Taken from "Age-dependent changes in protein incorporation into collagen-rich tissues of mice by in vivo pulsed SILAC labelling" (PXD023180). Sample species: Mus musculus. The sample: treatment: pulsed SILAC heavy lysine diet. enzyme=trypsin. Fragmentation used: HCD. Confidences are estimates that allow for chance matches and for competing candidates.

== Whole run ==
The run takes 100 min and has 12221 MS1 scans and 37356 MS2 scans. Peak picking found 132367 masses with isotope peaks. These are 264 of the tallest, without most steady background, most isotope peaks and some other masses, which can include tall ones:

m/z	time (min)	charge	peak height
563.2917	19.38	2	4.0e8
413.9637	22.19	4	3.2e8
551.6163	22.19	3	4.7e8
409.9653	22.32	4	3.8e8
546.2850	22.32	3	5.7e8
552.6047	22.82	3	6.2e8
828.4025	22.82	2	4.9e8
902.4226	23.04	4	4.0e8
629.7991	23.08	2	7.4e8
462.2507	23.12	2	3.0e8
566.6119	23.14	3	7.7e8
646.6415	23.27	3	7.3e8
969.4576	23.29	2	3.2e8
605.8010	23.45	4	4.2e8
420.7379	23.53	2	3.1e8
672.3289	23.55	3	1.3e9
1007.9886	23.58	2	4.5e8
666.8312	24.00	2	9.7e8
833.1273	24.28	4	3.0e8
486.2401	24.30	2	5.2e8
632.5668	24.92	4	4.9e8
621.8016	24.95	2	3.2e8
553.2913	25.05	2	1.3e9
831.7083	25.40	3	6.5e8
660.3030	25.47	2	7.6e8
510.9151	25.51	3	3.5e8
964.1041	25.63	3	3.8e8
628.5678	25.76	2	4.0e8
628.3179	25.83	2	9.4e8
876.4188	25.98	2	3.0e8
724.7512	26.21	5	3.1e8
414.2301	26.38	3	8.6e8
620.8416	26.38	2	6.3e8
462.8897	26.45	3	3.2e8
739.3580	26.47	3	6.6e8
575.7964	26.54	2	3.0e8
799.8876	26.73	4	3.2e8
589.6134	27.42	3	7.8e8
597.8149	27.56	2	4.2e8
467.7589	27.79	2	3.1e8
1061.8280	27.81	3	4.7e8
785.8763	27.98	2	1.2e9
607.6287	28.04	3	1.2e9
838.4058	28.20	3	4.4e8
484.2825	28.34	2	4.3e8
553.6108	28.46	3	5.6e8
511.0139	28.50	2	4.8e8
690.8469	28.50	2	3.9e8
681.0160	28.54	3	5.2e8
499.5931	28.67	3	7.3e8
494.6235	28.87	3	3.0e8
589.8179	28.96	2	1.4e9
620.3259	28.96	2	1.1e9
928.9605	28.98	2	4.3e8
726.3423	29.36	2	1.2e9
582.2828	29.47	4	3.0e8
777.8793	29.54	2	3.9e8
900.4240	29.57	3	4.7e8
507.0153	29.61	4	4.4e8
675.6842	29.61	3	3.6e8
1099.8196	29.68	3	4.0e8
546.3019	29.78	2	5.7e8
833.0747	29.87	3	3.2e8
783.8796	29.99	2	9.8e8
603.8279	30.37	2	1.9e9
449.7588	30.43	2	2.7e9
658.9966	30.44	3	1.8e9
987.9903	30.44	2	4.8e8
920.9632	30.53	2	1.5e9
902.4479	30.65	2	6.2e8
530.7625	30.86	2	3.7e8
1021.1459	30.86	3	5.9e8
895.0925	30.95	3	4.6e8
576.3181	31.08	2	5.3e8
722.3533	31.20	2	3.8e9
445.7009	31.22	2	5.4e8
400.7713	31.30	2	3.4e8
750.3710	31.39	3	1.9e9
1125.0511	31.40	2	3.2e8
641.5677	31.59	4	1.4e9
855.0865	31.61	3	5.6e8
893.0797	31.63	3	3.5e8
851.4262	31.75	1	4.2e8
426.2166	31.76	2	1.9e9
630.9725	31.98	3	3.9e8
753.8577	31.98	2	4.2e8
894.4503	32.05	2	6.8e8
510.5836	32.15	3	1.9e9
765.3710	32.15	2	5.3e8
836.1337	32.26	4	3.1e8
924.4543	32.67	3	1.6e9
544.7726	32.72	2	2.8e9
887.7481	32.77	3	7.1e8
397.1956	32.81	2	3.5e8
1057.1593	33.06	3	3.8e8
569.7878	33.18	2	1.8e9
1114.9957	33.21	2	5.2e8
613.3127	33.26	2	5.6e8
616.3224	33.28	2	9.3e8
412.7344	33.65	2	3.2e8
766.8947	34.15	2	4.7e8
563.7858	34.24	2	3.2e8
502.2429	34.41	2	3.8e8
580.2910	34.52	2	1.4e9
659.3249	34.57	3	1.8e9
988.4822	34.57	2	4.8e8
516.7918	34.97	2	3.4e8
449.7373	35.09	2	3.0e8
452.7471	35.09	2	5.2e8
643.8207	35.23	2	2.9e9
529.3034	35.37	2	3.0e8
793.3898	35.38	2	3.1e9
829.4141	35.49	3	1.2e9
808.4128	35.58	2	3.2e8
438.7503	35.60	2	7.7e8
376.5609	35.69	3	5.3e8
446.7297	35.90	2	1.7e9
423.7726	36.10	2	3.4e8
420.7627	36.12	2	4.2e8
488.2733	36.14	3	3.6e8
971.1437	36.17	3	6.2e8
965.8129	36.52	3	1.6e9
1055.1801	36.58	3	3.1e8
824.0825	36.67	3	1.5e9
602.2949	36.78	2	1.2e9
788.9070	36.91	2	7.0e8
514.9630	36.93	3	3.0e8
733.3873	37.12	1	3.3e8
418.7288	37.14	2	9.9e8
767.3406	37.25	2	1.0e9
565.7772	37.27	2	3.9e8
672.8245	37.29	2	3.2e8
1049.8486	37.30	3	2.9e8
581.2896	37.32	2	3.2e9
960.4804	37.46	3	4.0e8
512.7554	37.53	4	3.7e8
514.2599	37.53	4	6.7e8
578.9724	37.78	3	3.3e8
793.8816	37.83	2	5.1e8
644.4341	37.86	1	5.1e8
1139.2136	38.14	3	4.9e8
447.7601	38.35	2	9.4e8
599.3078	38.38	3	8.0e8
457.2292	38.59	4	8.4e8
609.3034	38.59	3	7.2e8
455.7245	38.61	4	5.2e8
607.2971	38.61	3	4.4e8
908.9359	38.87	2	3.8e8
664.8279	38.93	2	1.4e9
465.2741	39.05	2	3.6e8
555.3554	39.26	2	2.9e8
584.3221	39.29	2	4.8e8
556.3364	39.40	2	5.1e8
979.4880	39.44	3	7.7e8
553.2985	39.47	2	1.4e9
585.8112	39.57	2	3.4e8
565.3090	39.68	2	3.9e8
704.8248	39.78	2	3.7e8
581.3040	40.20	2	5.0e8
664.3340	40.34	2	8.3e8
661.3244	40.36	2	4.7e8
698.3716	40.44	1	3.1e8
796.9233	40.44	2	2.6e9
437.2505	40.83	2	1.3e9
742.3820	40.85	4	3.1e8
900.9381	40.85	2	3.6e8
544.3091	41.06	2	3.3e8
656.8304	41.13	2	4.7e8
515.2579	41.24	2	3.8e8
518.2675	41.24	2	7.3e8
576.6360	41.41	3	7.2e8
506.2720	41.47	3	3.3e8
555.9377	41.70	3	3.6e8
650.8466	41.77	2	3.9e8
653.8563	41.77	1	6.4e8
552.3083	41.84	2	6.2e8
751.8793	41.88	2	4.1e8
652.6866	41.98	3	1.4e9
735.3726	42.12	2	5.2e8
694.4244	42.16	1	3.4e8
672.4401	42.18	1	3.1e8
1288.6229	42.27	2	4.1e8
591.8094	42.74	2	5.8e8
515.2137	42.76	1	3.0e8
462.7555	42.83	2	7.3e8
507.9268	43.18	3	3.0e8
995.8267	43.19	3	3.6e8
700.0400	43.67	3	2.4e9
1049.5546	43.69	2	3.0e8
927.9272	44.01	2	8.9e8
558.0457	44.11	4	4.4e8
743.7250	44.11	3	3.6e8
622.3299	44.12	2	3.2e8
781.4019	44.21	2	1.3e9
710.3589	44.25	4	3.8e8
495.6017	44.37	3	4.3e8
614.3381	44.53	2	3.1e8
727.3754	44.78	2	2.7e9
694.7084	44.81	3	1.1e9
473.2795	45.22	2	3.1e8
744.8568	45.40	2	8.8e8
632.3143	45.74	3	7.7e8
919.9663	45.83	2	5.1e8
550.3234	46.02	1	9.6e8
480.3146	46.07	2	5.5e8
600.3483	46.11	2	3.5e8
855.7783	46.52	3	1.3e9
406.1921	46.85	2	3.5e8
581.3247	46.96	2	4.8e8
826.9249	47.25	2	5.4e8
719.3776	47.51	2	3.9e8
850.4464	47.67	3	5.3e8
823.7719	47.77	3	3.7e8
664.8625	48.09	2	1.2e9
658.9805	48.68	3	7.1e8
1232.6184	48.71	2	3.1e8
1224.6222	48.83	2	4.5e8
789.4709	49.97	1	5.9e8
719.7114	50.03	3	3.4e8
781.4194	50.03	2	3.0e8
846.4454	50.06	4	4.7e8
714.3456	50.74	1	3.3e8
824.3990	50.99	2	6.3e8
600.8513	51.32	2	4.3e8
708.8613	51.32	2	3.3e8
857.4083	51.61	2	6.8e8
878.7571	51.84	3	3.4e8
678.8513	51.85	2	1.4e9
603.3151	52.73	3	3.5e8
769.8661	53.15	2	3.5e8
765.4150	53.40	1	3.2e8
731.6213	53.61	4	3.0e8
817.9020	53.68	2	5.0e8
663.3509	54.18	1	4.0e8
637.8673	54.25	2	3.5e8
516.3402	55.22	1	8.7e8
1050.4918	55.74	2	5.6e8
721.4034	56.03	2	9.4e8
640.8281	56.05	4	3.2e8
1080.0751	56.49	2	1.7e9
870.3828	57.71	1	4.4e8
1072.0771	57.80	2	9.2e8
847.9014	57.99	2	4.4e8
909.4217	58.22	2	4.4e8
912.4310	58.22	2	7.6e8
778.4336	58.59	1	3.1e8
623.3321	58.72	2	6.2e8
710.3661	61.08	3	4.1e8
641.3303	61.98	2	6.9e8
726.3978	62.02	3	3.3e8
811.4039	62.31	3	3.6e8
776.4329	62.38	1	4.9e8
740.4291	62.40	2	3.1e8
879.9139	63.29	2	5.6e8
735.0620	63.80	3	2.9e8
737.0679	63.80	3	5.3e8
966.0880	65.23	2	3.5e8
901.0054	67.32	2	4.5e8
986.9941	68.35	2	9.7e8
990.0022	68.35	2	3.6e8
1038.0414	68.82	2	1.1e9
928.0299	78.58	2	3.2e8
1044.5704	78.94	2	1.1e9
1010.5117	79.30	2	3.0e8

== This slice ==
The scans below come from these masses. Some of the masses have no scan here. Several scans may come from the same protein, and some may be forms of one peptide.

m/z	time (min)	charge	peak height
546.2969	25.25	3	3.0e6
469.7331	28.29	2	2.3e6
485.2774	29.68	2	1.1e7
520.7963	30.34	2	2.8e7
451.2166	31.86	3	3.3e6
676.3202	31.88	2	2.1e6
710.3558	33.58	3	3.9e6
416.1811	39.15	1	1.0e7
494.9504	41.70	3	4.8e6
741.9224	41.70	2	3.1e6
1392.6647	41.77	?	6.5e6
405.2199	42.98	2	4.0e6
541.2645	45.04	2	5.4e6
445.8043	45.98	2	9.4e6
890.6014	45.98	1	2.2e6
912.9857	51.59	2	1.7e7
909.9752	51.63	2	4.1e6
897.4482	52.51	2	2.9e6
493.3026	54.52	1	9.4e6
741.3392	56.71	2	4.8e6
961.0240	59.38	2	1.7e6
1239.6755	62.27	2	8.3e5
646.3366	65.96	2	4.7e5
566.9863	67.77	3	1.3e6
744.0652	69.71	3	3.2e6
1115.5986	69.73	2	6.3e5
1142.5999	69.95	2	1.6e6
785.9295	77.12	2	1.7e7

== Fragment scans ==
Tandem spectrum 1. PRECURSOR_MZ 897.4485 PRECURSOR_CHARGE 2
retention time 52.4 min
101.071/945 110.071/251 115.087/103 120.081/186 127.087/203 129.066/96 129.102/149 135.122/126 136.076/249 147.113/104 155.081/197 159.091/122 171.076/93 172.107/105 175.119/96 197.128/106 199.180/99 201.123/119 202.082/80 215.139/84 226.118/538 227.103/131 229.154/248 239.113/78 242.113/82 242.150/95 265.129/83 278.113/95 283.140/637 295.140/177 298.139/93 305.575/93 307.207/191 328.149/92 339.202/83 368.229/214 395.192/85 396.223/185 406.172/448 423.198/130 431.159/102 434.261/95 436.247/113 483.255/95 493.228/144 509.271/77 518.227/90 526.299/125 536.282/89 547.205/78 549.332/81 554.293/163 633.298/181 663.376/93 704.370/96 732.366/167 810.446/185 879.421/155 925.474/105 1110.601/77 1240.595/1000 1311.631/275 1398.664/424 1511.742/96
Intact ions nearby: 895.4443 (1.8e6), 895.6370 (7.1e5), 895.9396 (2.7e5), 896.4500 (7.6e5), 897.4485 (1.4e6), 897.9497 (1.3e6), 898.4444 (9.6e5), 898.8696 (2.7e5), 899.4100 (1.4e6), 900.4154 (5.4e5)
Marked peaks:
immonium Q	101.071
immonium F	120.081
a2	127.087
y1-H2O	135.122
b2	155.081
b3-H2O	265.129
b3	283.140
y3	307.207
internal-PQI	339.202
a4	368.229
b4	396.223
internal-PSMD	431.159
y4	436.247
b5	483.255
a6	526.299
b6-H2O	536.282
y5	549.332
b6	554.293
y6	663.376
y7	810.446
y8	925.474
y11	1240.595
y12	1311.631
y13	1398.664
y14	1511.742
Likeliest peptide: GPQISAPSMDFNLEGPK(+6.02)
P(correct): 99%
Protein: AHNAK nucleoprotein (Ahnak, E9Q616)

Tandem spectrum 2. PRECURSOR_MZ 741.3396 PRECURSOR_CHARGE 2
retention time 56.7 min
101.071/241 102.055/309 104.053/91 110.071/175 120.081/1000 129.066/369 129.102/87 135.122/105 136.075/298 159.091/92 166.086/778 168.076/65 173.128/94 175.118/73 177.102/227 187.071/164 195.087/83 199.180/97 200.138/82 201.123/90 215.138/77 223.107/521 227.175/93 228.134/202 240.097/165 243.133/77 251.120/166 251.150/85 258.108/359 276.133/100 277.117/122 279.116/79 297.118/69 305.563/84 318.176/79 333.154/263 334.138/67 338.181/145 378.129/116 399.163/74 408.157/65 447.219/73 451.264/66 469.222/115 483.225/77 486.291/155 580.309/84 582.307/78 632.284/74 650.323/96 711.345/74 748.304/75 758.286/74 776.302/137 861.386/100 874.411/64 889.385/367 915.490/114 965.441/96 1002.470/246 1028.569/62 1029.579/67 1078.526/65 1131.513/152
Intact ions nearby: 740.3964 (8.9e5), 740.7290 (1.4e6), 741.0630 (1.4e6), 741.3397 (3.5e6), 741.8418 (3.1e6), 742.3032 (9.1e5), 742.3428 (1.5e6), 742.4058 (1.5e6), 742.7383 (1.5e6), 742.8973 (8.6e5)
Marked peaks:
a2	101.071
immonium E	102.055
immonium M	104.053
immonium H	110.071
immonium F	120.081
b2	129.066
immonium Y	136.075
y1	166.086
internal-GE	187.071
internal-LL-CO	199.180
internal-LE-CO	215.138
y2	223.107
internal-LL	227.175
b3-H2O	240.097
internal-LE	243.133
internal-HL	251.150
b3	258.108
y3-H2O	333.154
y3-NH3	334.138
internal-SHL	338.181
internal-SHLL	451.264
internal-MSHL	469.222
a7	748.304
b7-H2O	758.286
b7	776.302
a8	861.386
b8	889.385
b9	1002.470
b10	1131.513
Likeliest peptide: AGEYMSHLLEQGF
P(correct): 99%
Protein: Coagulation factor XIII A chain (F13a1, Q8BH61)

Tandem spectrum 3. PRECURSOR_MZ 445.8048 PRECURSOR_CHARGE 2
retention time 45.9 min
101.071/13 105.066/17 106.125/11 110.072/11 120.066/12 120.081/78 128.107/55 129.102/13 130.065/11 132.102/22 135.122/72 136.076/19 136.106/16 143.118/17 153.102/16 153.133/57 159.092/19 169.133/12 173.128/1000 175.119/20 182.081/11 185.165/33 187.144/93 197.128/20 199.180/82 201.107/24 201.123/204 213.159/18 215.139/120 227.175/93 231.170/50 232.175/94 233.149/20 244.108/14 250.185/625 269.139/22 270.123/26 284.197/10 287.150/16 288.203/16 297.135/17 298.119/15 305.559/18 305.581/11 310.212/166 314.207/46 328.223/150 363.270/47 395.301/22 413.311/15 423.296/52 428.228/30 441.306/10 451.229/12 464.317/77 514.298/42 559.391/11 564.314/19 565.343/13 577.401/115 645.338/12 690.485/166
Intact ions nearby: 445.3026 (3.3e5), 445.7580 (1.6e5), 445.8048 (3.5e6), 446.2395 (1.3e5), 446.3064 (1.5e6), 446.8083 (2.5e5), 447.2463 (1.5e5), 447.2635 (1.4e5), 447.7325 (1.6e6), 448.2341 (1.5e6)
Marked peaks:
y1-H2O	135.122
y1-NH3	136.106
y1	153.133
a2	173.128
internal-LT-CO	187.144
internal-LT-H2O	197.128
internal-II-CO	199.180
b2	201.123
internal-LT	215.139
internal-II	227.175
y2-H2O	232.175
y2	250.185
internal-ILT-H2O	310.212
b3	314.207
internal-ILT	328.223
y3	363.270
internal-IILT	441.306
y4	464.317
y5-H2O	559.391
y5	577.401
y6	690.485
Likeliest peptide: SIILTIPK(+6.02)
P(correct): 99%
Protein: Coagulation factor XIII A chain (F13a1, Q8BH61)

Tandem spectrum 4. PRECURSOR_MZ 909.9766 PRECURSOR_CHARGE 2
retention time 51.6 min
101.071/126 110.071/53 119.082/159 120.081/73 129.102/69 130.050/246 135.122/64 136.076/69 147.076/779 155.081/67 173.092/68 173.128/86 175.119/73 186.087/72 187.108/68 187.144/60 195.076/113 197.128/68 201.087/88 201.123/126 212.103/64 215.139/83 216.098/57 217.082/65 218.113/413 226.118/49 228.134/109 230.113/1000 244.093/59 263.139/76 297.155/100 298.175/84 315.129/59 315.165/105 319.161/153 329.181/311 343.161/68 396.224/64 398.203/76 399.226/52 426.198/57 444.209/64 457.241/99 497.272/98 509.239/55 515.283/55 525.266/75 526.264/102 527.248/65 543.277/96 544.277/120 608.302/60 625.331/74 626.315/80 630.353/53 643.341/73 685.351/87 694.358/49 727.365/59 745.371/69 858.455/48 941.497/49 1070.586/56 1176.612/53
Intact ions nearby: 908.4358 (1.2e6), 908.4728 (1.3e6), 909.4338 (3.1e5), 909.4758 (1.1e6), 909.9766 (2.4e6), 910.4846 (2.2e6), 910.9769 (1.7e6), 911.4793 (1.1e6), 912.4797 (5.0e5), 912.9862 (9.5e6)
Marked peaks:
immonium Q	101.071
y1-NH3	130.050
y1	147.076
internal-TA-H2O	155.081
internal-TA	173.092
internal-SV	187.108
internal-TL-CO	187.144
internal-TL-H2O	197.128
y2-NH3	201.087
b2-H2O	212.103
internal-TL	215.139
internal-QS	216.098
internal-SE	217.082
y2	218.113
internal-QV	228.134
b2	230.113
internal-VQS-H2O	297.155
internal-VQS	315.165
y3	319.161
b3	329.181
b4	457.241
y5-H2O	515.283
b5-H2O	526.264
b5-NH3	527.248
b5	544.277
b6-H2O	625.331
b6-NH3	626.315
b6	643.341
b13-H2O++	685.351
b13++	694.358
b10	1070.586
y11	1176.612
Likeliest peptide: TQVQSVIDKASETLTAQ
P(correct): 99%
Protein: Apolipoprotein A-I (Apoa1, Q00623)

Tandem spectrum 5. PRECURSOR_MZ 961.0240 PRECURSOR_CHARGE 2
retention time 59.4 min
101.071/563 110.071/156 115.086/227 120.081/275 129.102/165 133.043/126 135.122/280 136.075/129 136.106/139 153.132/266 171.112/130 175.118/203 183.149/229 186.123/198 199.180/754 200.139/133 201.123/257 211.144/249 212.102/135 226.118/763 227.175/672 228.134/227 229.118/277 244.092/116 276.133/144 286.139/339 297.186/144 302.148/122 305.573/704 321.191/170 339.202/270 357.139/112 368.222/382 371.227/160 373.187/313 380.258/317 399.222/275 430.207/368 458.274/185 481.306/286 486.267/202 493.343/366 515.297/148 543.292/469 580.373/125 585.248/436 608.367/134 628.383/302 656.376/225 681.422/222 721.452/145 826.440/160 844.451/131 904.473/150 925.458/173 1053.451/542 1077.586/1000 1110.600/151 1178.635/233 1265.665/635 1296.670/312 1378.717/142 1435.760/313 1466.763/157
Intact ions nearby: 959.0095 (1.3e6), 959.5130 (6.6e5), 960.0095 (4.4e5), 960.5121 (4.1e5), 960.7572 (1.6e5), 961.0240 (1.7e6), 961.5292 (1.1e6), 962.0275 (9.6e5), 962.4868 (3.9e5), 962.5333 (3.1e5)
Marked peaks:
immonium Q	101.071
immonium F	120.081
y1-H2O	135.122
y1-NH3	136.106
y1	153.132
a2	183.149
b2	211.144
internal-STP	286.139
b3-H2O	321.191
b3	339.202
internal-PGSD	357.139
internal-PQF	373.187
y3	380.258
internal-ISTP	399.222
internal-PQFG	430.207
a4	458.274
b4	486.267
y4	493.343
a5	515.297
b5	543.292
internal-PGSDLD	585.248
y5	608.367
a6	628.383
b6	656.376
y6	721.452
b8-H2O	826.440
b8	844.451
y17++	904.473
y10	1077.586
y11	1178.635
y12	1265.665
y14	1435.760
Likeliest peptide: LPQFGISTPGSDLDINIK(+6.02)
P(correct): 99%
Protein: AHNAK nucleoprotein (Ahnak, E9Q616)

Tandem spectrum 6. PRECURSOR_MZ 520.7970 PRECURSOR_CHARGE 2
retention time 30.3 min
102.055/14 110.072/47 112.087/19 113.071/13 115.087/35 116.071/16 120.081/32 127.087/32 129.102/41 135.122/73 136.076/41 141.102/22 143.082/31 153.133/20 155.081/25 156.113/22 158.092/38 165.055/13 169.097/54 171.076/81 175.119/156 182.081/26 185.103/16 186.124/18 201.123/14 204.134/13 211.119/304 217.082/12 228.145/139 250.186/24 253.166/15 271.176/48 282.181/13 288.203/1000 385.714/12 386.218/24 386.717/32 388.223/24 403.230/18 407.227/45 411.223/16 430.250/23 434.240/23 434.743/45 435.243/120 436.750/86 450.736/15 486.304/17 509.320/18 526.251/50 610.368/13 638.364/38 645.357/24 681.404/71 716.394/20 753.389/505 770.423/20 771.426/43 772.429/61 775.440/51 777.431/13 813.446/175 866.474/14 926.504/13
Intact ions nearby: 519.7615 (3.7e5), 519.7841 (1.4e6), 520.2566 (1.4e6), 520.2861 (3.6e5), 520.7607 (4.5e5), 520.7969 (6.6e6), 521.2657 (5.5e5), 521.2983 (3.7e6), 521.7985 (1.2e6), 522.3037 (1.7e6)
Marked peaks:
immonium E	102.055
immonium R-NH3	112.087
internal-PA-CO	141.102
y1-NH3	158.092
internal-PA	169.097
y1	175.119
b2-NH3	211.119
b2	228.145
y2-NH3	271.176
internal-PAL	282.181
y2	288.203
y3	403.230
y7++	407.227
internal-PALE	411.223
b5	509.320
internal-PALED	526.251
a6	610.368
b6	638.364
y5	645.357
y6	716.394
b7	753.389
y7	813.446
b8	866.474
Likeliest peptide: ARPALEDLR
P(correct): 99%
Protein: Apolipoprotein A-I (Apoa1, Q00623)

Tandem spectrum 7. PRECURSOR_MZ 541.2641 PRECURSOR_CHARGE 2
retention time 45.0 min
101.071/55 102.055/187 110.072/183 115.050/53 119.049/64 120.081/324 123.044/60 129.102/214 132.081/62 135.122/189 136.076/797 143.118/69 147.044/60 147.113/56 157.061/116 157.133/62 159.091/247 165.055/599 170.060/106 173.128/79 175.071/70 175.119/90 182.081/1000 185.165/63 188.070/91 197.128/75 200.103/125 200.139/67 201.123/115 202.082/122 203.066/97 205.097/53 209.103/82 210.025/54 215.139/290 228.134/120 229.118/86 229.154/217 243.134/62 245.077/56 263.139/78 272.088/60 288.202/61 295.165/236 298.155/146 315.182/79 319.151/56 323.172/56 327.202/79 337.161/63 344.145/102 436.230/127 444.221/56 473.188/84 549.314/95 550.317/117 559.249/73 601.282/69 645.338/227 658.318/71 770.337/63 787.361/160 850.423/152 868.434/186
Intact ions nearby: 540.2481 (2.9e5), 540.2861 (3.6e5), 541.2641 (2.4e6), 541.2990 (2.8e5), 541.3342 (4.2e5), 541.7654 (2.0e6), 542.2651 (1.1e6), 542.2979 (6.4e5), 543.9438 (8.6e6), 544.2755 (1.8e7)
Marked peaks:
immonium E	102.055
immonium Y	136.076
immonium W	159.091
y1	182.081
y2	295.165
b2-NH3	298.155
b2	315.182
internal-EDV	344.145
b3	444.221
internal-EDVE	473.188
b4	559.249
b5	658.318
b6-NH3	770.337
b6	787.361
Likeliest peptide: WKEDVELY
P(correct): 99%
Protein: Apolipoprotein A-I (Apoa1, Q00623)

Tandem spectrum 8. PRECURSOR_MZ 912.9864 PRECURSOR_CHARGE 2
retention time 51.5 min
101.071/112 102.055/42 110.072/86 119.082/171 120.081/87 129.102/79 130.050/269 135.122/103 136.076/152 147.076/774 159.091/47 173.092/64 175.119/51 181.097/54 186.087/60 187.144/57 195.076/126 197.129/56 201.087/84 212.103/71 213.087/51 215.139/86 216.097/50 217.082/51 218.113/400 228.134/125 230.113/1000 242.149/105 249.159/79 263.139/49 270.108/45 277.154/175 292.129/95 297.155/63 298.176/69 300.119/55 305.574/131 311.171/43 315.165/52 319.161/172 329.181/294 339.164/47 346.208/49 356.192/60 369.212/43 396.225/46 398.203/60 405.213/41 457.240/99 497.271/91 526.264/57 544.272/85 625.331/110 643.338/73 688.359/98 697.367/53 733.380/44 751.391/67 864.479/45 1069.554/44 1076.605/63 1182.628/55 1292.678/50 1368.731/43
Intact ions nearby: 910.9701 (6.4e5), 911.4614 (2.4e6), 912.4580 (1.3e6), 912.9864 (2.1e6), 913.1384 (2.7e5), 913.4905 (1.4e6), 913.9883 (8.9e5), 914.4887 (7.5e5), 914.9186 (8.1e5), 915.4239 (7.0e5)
Relative to scan 4, this peptide measures about 6.02 Da heavier. The peaks in common include scan 4's b2, b3, b4, b5, b6, y1, y2 and y3. Moved by the same mass, divided by the ion's charge: that scan's b10 to 1076.605, b13++ to 697.367, y11 to 1182.628.
Marked peaks:
immonium Q	101.071
immonium E	102.055
y1-NH3	130.050
y1	147.076
internal-TA	173.092
internal-TL-CO	187.144
internal-TL-H2O	197.129
y2-NH3	201.087
b2-H2O	212.103
b2-NH3	213.087
internal-TL	215.139
internal-QS	216.097
internal-SE	217.082
y2	218.113
internal-QV	228.134
b2	230.113
internal-VQS-H2O	297.155
b3-H2O	311.171
internal-VQS	315.165
y3	319.161
b3	329.181
internal-QVQ	356.192
b4	457.240
b5-H2O	526.264
b5	544.272
b6-H2O	625.331
b6	643.338
b13-H2O++	688.359
b13++	697.367
y10	1069.554
b10	1076.605
y11	1182.628
b12	1292.678
y13	1368.731
Likeliest peptide: TQVQSVIDK(+6.02)ASETLTAQ
P(correct): 99%
Protein: Apolipoprotein A-I (Apoa1, Q00623)

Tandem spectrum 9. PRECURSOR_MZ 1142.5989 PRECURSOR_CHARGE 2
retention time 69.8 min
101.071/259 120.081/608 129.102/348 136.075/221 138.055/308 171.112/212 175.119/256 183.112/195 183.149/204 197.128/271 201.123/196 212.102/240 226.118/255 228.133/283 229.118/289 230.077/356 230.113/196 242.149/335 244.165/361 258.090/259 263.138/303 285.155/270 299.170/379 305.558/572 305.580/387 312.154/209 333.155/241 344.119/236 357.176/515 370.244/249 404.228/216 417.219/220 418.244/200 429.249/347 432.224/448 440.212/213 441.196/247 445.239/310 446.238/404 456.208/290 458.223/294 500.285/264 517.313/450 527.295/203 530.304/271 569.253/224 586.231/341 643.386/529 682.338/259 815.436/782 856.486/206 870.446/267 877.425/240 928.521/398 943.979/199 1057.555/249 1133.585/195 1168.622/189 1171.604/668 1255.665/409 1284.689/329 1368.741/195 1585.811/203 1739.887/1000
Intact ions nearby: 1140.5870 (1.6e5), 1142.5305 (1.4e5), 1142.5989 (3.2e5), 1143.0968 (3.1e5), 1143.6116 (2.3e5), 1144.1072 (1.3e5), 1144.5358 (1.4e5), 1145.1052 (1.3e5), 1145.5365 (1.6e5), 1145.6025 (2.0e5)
Marked peaks:
immonium Q	101.071
immonium F	120.081
a2	129.102
y1	175.119
internal-GIG	228.133
internal-IGA	242.149
internal-GIGA	299.170
internal-INE	357.176
y3	417.219
internal-PTEQ	456.208
b6-H2O	527.295
y4	530.304
y5	643.386
y7	815.436
y15++	870.446
y8	928.521
y16++	943.979
y9	1057.555
p-H2O++	1133.585
y10	1171.604
y11	1284.689
y15	1739.887
Likeliest peptide: VGIGAFPTEQINEIGDLLQNR
P(correct): 99%
Protein: Adenylosuccinate synthetase isozyme 1 (Adss1, P28650)

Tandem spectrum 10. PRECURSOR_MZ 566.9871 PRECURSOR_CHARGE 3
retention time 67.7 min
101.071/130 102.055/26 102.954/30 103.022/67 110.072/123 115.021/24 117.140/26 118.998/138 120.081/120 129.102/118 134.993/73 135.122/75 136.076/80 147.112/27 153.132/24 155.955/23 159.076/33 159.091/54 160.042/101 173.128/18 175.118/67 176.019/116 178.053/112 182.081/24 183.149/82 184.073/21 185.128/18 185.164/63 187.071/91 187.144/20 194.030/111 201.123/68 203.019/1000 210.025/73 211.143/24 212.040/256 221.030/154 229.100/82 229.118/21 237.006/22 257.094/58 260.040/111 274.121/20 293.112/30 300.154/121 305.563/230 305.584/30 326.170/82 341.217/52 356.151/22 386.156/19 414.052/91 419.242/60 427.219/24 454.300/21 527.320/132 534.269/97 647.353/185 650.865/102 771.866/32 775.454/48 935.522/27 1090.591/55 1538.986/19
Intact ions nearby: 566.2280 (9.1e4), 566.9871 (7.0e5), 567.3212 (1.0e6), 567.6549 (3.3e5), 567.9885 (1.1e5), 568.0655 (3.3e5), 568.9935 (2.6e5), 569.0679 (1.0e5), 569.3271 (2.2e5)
Marked peaks:
immonium E	102.055
y1	175.118
y3	419.242
b5	527.320
y4	534.269
y5	647.353
b9-H2O	935.522
Likeliest peptide: KGELVPLDTVLDMLR
P(correct): 90%
Protein: Adenylate kinase isoenzyme 1 (Ak1, Q9R0Y5)

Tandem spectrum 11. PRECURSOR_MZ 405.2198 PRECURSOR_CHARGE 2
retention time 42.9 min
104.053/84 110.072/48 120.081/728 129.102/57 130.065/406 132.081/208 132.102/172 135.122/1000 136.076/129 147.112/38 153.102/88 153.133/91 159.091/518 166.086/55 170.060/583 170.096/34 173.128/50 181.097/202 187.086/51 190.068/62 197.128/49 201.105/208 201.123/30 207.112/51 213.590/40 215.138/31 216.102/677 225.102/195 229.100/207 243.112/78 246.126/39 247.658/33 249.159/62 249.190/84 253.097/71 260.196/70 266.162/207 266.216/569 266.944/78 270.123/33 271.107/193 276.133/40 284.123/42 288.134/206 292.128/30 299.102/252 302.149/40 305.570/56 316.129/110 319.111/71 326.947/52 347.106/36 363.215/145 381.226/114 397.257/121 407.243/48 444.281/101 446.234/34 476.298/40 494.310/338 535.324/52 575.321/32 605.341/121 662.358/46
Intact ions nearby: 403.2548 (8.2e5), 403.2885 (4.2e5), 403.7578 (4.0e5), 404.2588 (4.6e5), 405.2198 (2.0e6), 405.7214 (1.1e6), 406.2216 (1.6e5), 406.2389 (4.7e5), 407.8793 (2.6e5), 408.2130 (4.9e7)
Marked peaks:
immonium M	104.053
immonium H	110.072
y1-H2O	129.102
y1	147.112
a2	201.105
b2	229.100
y4++	247.658
y2	260.196
a3	288.134
b3	316.129
y3	397.257
y4-H2O	476.298
y4	494.310
Likeliest peptide: MPSPHLK
P(correct): 50%
Other candidates: something unlisted (50%)
Protein: SET-binding protein (Setbp1, Q9Z180), if the peptide is right

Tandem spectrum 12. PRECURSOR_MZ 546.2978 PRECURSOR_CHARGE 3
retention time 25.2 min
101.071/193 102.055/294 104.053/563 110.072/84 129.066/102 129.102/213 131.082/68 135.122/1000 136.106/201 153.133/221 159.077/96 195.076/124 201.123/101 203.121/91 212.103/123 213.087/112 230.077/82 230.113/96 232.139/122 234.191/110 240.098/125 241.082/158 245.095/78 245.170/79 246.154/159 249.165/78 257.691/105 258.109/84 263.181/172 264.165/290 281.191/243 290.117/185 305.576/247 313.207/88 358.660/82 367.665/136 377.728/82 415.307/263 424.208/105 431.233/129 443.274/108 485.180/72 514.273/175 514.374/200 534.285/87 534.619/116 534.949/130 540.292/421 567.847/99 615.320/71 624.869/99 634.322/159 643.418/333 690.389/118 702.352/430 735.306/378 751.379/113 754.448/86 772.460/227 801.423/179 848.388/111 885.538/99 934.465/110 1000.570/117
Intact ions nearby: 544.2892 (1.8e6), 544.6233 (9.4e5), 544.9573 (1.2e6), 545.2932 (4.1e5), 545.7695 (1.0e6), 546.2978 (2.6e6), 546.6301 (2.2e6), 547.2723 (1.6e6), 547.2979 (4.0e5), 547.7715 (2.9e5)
Marked peaks:
a1	101.071
immonium E	102.055
immonium M	104.053
y1-H2O	135.122
y1-NH3	136.106
y1	153.133
a2	230.113
internal-VK(+6.02)	234.191
b2-H2O	240.098
b2-NH3	241.082
internal-NK(+6.02)	249.165
y4++	257.691
b2	258.109
y2-H2O	263.181
y2-NH3	264.165
y2	281.191
y5-H2O++	313.207
b6-H2O++	367.665
y6-H2O++	377.728
y3	415.307
b7-H2O++	424.208
y7++	443.274
b4-H2O	485.180
y4	514.374
p-H2O+++	540.292
y9++	567.847
y10++	624.869
y5	643.418
y11++	690.389
b6-NH3	735.306
y6-H2O	754.448
y6	772.460
b7-NH3	848.388
y7	885.538
y8	1000.570
Likeliest peptide: QEMNK(+6.02)DLEEVK(+6.02)QK(+6.02)
P(correct): 99%
Protein: Apolipoprotein A-I (Apoa1, Q00623)

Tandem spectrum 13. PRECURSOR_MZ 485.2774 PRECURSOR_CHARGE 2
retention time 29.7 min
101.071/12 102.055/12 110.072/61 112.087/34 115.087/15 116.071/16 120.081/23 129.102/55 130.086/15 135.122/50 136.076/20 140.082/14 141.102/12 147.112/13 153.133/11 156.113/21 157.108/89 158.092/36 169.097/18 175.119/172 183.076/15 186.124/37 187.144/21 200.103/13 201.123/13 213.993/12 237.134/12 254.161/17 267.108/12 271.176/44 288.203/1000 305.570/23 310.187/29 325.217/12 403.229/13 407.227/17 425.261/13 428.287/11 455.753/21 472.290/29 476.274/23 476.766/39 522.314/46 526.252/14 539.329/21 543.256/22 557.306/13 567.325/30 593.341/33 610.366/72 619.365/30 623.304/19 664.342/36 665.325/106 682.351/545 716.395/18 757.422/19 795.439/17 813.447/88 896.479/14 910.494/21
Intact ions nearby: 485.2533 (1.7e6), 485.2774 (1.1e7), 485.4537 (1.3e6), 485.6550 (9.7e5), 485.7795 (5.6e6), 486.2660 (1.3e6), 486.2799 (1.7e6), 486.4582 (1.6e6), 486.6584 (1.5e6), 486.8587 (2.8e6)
Relative to scan 6, this peptide measures about 71.04 Da lighter. The peaks in common include scan 6's y1, y2, y3, y6, y7 and y7++. Moved by the same mass: scan 6's b6 to 567.325 (b5 here), b7 to 682.351 (b6 here), b8 to 795.439 (b7 here).
Marked peaks:
immonium E	102.055
immonium R-NH3	112.087
internal-PA-CO	141.102
y1-H2O	157.108
y1-NH3	158.092
internal-PA	169.097
y1	175.119
b2-NH3	237.134
b2	254.161
y2-NH3	271.176
y2	288.203
y3	403.229
y7++	407.227
p-H2O++	476.274
p-NH3++	476.766
internal-PALED	526.252
a5	539.329
b5	567.325
b6-H2O	664.342
b6-NH3	665.325
b6	682.351
y6	716.395
b7	795.439
y7	813.447
Likeliest peptide: RPALEDLR
P(correct): 98%
Protein: Apolipoprotein A-I (Apoa1, Q00623)

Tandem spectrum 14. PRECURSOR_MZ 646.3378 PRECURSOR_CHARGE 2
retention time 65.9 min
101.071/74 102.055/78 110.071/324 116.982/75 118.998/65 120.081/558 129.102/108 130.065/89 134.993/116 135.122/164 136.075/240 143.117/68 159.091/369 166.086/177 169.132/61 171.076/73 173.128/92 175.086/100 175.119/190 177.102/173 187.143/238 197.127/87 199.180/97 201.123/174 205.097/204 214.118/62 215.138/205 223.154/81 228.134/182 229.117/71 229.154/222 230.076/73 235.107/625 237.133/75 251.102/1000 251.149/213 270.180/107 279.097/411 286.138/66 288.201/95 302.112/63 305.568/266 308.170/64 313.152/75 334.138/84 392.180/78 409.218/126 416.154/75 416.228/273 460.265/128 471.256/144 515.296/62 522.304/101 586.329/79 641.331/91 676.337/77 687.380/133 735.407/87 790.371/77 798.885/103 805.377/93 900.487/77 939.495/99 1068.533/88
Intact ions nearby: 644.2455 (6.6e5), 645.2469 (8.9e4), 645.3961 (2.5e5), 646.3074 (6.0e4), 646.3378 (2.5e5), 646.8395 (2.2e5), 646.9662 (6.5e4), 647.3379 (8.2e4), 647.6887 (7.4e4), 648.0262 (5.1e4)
Marked peaks:
immonium H	110.071
immonium F	120.081
immonium Y	136.075
y1	166.086
a2	251.102
b2	279.097
internal-AVH	308.170
b3	392.180
internal-TAVH	409.218
y3	416.228
y4	515.296
y5	586.329
y6	687.380
y8	900.487
Likeliest peptide: DYLNVTAVHLF
P(correct): 99%
Protein: Coagulation factor XIII A chain (F13a1, Q8BH61)

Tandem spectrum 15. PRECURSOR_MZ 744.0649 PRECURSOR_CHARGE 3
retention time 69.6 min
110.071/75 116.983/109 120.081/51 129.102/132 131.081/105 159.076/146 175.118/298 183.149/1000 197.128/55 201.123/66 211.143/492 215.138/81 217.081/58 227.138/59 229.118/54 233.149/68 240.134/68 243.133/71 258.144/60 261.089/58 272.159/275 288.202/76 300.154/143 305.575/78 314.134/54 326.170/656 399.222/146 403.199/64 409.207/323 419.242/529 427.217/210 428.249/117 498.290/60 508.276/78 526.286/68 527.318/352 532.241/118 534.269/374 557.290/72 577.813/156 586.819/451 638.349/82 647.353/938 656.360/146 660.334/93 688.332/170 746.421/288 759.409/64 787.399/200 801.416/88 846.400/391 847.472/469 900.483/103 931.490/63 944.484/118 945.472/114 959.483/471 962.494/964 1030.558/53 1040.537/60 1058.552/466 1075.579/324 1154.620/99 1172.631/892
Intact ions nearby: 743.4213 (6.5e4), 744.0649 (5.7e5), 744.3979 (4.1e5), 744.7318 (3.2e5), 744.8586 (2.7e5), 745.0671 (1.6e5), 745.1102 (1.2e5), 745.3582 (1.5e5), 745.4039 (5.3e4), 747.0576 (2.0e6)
Compared with scan 10, this peptide measures about 531.23 Da heavier. Shared peaks include scan 10's y1, y3, y4 and y5. Moved by the same mass: scan 10's b5 to 1058.552 (b10 here).
Marked peaks:
a2	131.081
b2	159.076
y1	175.118
internal-PL-CO	183.149
internal-VP	197.128
internal-TV	201.123
internal-PL	211.143
internal-EL-CO	215.138
internal-DT	217.081
internal-LD	229.118
internal-EK-H2O	240.134
internal-EL	243.133
internal-EK	258.144
internal-ME	261.089
b3	272.159
y2	288.202
internal-GEL	300.154
internal-PLD	326.170
internal-GELV	399.222
b4	403.199
y3	419.242
internal-PLDT	427.217
internal-KGEL	428.249
internal-PLDTV	526.286
b5	532.241
y4	534.269
y10-H2O++	577.813
y10++	586.819
y5	647.353
b6	660.334
y6	746.421
b8	846.400
y7	847.472
a9	931.490
y8-H2O	944.484
y8-NH3	945.472
b9	959.483
y8	962.494
a10	1030.558
b10-H2O	1040.537
b10	1058.552
y9	1075.579
y10-H2O	1154.620
y10	1172.631
Likeliest peptide: SAIMEKGELVPLDTVLDMLR
P(correct): 99%
Protein: Adenylate kinase isoenzyme 1 (Ak1, Q9R0Y5)

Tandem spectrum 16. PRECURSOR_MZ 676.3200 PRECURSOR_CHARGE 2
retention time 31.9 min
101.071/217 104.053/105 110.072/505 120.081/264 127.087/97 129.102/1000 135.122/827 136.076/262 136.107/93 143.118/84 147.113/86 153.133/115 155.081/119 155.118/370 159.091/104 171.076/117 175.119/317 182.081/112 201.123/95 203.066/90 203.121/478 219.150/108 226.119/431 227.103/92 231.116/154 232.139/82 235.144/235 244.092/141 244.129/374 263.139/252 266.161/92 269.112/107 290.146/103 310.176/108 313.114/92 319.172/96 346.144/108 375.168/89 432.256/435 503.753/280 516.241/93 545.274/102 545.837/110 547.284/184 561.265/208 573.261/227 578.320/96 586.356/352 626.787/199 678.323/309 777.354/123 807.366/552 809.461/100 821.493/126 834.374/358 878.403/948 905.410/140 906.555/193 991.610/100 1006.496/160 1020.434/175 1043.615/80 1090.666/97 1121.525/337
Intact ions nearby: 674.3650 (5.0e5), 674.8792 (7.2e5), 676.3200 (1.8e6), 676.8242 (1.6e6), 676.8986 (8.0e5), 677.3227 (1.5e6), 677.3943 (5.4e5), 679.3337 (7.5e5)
Marked peaks:
immonium M	104.053
y1	175.119
a2	203.121
b2	231.116
y2	232.139
y3	319.172
b3	346.144
internal-MDK	375.168
y4	432.256
y9++	503.753
b5	545.274
y5	547.284
y10++	561.265
y11++	626.787
y6	678.323
y7	807.366
y8	878.403
y9	1006.496
y10	1121.525
Likeliest peptide: VMDKAEMDLSGR
P(correct): 99%
Protein: Coagulation factor XIII A chain (F13a1, Q8BH61)

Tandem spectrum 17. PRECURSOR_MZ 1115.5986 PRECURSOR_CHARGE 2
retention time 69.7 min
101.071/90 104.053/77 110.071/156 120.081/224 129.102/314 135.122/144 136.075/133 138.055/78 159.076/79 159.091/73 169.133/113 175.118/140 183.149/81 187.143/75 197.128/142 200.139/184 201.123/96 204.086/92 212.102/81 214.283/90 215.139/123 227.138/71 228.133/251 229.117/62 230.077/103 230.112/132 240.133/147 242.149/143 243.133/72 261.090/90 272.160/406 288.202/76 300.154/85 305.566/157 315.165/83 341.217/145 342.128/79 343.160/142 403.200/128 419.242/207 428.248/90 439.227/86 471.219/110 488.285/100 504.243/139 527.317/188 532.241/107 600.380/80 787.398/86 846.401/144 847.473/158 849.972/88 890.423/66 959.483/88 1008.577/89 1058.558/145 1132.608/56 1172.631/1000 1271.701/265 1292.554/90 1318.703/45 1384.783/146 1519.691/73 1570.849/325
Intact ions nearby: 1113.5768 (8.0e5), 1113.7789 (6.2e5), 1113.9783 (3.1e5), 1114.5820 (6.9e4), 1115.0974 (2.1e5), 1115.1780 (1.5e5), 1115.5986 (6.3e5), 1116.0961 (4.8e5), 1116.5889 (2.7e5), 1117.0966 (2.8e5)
Same neutral mass as scan 15, in a different charge state and at about the same time. Recurring here: that scan's b8, b9, b10, y1, y2, y3, y7 and y10.
Marked peaks:
immonium M	104.053
b2	159.076
internal-VP-CO	169.133
y1	175.118
internal-VP	197.128
internal-TV	201.123
internal-EL-CO	215.139
internal-LD	229.117
internal-EL	243.133
internal-ME	261.090
b3	272.160
y2	288.202
internal-GEL	300.154
internal-EKG	315.165
b4	403.200
y3	419.242
internal-KGEL	428.248
a5	504.243
b5	532.241
b8	846.401
y7	847.473
y15++	849.972
b9	959.483
b10	1058.558
y10	1172.631
y11	1271.701
y12	1384.783
y14	1570.849
Likeliest peptide: SAIMEKGELVPLDTVLDMLR
P(correct): 99%
Protein: Adenylate kinase isoenzyme 1 (Ak1, Q9R0Y5)

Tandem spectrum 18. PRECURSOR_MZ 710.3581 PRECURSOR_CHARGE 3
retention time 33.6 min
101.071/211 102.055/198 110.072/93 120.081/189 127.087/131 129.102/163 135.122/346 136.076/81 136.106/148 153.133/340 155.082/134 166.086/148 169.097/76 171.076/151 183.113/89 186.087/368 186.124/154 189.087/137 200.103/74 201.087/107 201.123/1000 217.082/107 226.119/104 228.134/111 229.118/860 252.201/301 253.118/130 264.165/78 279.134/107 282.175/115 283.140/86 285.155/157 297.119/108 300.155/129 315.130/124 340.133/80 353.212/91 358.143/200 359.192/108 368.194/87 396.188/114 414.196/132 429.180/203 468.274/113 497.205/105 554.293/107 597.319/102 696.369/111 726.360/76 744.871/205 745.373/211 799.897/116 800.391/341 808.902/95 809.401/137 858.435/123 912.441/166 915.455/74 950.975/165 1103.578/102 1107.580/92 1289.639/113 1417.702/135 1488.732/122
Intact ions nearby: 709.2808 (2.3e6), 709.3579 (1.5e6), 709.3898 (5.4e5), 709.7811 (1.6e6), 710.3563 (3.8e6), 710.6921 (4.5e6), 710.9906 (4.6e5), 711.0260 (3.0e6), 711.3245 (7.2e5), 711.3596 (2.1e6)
Marked peaks:
immonium Q	101.071
immonium E	102.055
y1-H2O	135.122
y1-NH3	136.106
y1	153.133
internal-AN	186.087
internal-ES-CO	189.087
internal-QA	200.103
internal-EA	201.087
a2	201.123
internal-ES	217.082
internal-VQ	228.134
b2	229.118
y2	252.201
internal-ANV	285.155
internal-EAN-H2O	297.119
b3	300.155
internal-EAN	315.130
b4-H2O	396.188
b4	414.196
y4	468.274
y5	597.319
y6	726.360
y14++	744.871
y14++ iso1	745.373
y15-H2O++	799.897
y15-NH3++	800.391
y15++	808.902
y15++ iso1	809.401
y16++	858.435
y7	912.441
y17++	915.455
y18++	950.975
y9	1103.578
y11	1289.639
y13	1417.702
y14	1488.732
Likeliest peptide: VEANVQAGAGEGK(+6.02)WEESEVK(+6.02)
P(correct): 99%
Protein: AHNAK nucleoprotein (Ahnak, E9Q616)

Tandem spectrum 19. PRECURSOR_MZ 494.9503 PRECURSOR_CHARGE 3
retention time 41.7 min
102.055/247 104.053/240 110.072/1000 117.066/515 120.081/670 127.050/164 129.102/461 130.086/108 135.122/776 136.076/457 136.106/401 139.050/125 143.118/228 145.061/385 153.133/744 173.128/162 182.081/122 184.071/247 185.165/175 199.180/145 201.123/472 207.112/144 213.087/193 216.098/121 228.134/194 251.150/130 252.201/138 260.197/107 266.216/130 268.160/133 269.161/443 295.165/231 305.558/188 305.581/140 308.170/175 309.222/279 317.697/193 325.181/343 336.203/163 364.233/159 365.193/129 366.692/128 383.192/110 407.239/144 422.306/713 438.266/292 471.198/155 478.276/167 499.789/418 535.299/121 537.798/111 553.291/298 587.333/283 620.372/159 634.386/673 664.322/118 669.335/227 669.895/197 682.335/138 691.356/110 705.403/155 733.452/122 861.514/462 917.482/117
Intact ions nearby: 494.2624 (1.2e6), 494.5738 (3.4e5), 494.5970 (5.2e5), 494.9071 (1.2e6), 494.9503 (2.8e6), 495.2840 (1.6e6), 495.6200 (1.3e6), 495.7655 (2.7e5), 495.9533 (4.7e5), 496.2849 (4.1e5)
Marked peaks:
immonium H	110.072
a2	117.066
b2-H2O	127.050
y1-H2O	135.122
y1-NH3	136.106
b2	145.061
y1	153.133
b3-H2O	184.071
internal-GLG	228.134
y2	252.201
internal-GLH	308.170
y3	309.222
y6++	317.697
internal-GLHG	365.193
b9-H2O++	366.692
internal-AVPD	383.192
y4	422.306
y10++	499.789
y6	634.386
y14++	669.895
y7	733.452
y9	861.514
Likeliest peptide: GSGLGLHGAVPDIGVK(+6.02)
P(correct): 99%
Protein: AHNAK nucleoprotein (Ahnak, E9Q616)

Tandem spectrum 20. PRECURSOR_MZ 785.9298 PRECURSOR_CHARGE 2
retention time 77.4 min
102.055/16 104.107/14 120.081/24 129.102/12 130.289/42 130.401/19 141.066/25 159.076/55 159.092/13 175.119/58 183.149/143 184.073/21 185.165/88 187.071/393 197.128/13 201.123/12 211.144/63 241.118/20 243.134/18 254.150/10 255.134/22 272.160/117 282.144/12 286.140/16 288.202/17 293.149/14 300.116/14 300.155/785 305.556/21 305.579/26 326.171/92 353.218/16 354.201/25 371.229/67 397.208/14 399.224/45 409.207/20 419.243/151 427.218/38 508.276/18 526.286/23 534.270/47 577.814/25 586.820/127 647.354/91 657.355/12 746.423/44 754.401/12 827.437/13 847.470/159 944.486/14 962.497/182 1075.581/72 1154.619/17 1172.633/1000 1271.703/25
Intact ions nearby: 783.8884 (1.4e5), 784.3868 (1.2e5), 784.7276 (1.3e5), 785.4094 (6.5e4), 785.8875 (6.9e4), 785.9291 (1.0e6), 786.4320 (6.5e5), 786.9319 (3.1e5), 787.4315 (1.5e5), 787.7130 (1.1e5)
Relative to scan 10, the neutral mass is about 128.09 Da lighter. Shared peaks include that scan's y1, y3, y4 and y5. Moved by the same mass: scan 10's b5 to 399.224 (b4 here).
Marked peaks:
immonium E	102.055
a2	159.076
y1	175.119
internal-PL-CO	183.149
b2	187.071
internal-VP	197.128
internal-TV	201.123
internal-PL	211.144
internal-EL	243.134
a3	272.160
b3-H2O	282.144
y2	288.202
b3	300.155
internal-PLD	326.171
a4	371.229
b4	399.224
y3	419.243
internal-PLDT	427.218
internal-PLDTV	526.286
y4	534.270
y10-H2O++	577.814
y10++	586.820
y5	647.354
y6	746.423
y7	847.470
y8-H2O	944.486
y8	962.497
y9	1075.581
y10-H2O	1154.619
y10	1172.633
y11	1271.703
Likeliest peptide: GELVPLDTVLDMLR
P(correct): 99%
Protein: Adenylate kinase isoenzyme 1 (Ak1, Q9R0Y5)

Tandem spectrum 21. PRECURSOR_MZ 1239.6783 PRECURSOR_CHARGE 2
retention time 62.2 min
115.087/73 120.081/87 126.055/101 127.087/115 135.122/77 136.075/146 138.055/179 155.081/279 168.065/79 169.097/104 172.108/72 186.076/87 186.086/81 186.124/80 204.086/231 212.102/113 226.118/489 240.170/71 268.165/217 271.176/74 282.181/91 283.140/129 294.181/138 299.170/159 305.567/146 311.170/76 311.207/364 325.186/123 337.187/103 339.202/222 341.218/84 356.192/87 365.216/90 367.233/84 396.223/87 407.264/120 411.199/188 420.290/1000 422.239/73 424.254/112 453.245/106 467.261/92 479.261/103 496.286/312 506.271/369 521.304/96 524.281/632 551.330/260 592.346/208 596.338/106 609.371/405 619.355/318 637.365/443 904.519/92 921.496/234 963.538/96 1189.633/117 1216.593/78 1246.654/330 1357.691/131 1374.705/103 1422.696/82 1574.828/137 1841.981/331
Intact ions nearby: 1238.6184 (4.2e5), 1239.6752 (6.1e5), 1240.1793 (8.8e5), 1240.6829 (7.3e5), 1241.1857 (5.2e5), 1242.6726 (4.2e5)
Marked peaks:
a2	127.087
y1-H2O	135.122
b2	155.081
internal-PA	169.097
internal-QG	186.086
b3	226.118
internal-LPG	268.165
internal-PAI	282.181
internal-QGP	283.140
internal-IQG	299.170
a4	311.207
b4	339.202
internal-NLQ	356.192
b5	396.223
y4	420.290
b6	453.245
internal-PAIGGA	467.261
a7	496.286
b7-H2O	506.271
b7	524.281
y5	551.330
internal-PGISIQ	596.338
a8	609.371
b8-H2O	619.355
b8	637.365
b11	904.519
y18++	921.496
y9	963.538
y11	1189.633
y12	1246.654
y13-NH3	1357.691
y13	1374.705
y15	1574.828
y18	1841.981
Likeliest peptide: GPAIGGALPGISIQGPEGNLQMPGIK(+6.02)
P(correct): 99%
Protein: AHNAK nucleoprotein (Ahnak, E9Q616)

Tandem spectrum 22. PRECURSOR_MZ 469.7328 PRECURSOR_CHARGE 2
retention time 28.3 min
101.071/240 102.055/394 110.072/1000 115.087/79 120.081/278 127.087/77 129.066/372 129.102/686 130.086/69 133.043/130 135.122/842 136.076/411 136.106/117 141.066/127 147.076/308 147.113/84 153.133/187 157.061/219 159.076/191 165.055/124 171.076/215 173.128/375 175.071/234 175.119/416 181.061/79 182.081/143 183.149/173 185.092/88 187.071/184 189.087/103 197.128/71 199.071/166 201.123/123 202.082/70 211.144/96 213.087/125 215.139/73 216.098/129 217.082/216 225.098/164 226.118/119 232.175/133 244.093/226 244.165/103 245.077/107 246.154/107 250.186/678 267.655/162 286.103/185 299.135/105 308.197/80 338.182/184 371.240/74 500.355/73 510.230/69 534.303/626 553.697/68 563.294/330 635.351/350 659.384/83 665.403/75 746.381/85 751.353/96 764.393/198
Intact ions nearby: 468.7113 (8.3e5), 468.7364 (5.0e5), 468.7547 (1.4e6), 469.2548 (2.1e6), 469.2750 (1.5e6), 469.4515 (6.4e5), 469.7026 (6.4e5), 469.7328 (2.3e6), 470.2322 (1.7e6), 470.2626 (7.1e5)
Marked peaks:
immonium E	102.055
immonium Y	136.076
a2	147.076
b2-H2O	157.061
b2	175.071
y1	182.081
y4++	267.655
b3-H2O	286.103
y2	338.182
y4	534.303
y5	635.351
y6-H2O	746.381
y6	764.393
Likeliest peptide: SSETPVRY
P(correct): 99%
Protein: Coagulation factor XIII A chain (F13a1, Q8BH61)

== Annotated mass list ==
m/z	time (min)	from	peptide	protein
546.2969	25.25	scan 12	QEMNK(+6.02)DLEEVK(+6.02)QK(+6.02)	Apoa1
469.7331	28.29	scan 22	SSETPVRY	F13a1
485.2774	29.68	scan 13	RPALEDLR	Apoa1
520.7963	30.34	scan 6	ARPALEDLR	Apoa1
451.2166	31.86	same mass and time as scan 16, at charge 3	VMDKAEMDLSGR	F13a1
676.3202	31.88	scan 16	VMDKAEMDLSGR	F13a1
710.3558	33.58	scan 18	VEANVQAGAGEGK(+6.02)WEESEVK(+6.02)	Ahnak
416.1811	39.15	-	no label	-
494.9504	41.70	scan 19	GSGLGLHGAVPDIGVK(+6.02)	Ahnak
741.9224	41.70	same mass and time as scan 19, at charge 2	GSGLGLHGAVPDIGVK(+6.02)	Ahnak
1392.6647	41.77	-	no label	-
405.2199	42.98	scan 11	MPSPHLK (uncertain)	Setbp1, if the peptide is right
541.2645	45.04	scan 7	WKEDVELY	Apoa1
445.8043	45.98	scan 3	SIILTIPK(+6.02)	F13a1
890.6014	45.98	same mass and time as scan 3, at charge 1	SIILTIPK(+6.02)	F13a1
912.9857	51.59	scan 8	TQVQSVIDK(+6.02)ASETLTAQ	Apoa1
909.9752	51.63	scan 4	TQVQSVIDKASETLTAQ	Apoa1
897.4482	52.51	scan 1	GPQISAPSMDFNLEGPK(+6.02)	Ahnak
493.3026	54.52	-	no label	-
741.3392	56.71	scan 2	AGEYMSHLLEQGF	F13a1
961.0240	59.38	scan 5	LPQFGISTPGSDLDINIK(+6.02)	Ahnak
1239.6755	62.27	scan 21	GPAIGGALPGISIQGPEGNLQMPGIK(+6.02)	Ahnak
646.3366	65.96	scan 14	DYLNVTAVHLF	F13a1
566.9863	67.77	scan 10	KGELVPLDTVLDMLR	Ak1
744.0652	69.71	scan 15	SAIMEKGELVPLDTVLDMLR	Ak1
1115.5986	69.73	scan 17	SAIMEKGELVPLDTVLDMLR	Ak1
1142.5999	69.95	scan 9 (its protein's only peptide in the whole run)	VGIGAFPTEQINEIGDLLQNR	Adss1 (rests on one peptide)
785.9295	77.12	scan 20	GELVPLDTVLDMLR	Ak1

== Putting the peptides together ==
- Scans 1, 5, 18, 19 and 21: 5 peptides of AHNAK nucleoprotein (Ahnak, E9Q616). These scans cover residues 5188-5205, 5224-5240, 5253-5278, 5302-5317 and 5460-5479 of its 5656 residues.
- Scans 2, 3, 14, 16 and 22: 5 peptides of Coagulation factor XIII A chain (F13a1, Q8BH61). These scans cover residues 44-54, 242-253, 305-312, 592-604 and 625-632 of its 732 residues.
- Scans 4, 6, 7, 8, 12 and 13: 5 peptides of Apolipoprotein A-I (Apoa1, Q00623). These scans cover residues 107-119, 131-138, 228-236 and 248-264 of its 264 residues.
- Scans 10, 15, 17 and 20: 3 peptides of Adenylate kinase isoenzyme 1 (Ak1, Q9R0Y5). These scans cover residues 58-77 of its 194 residues.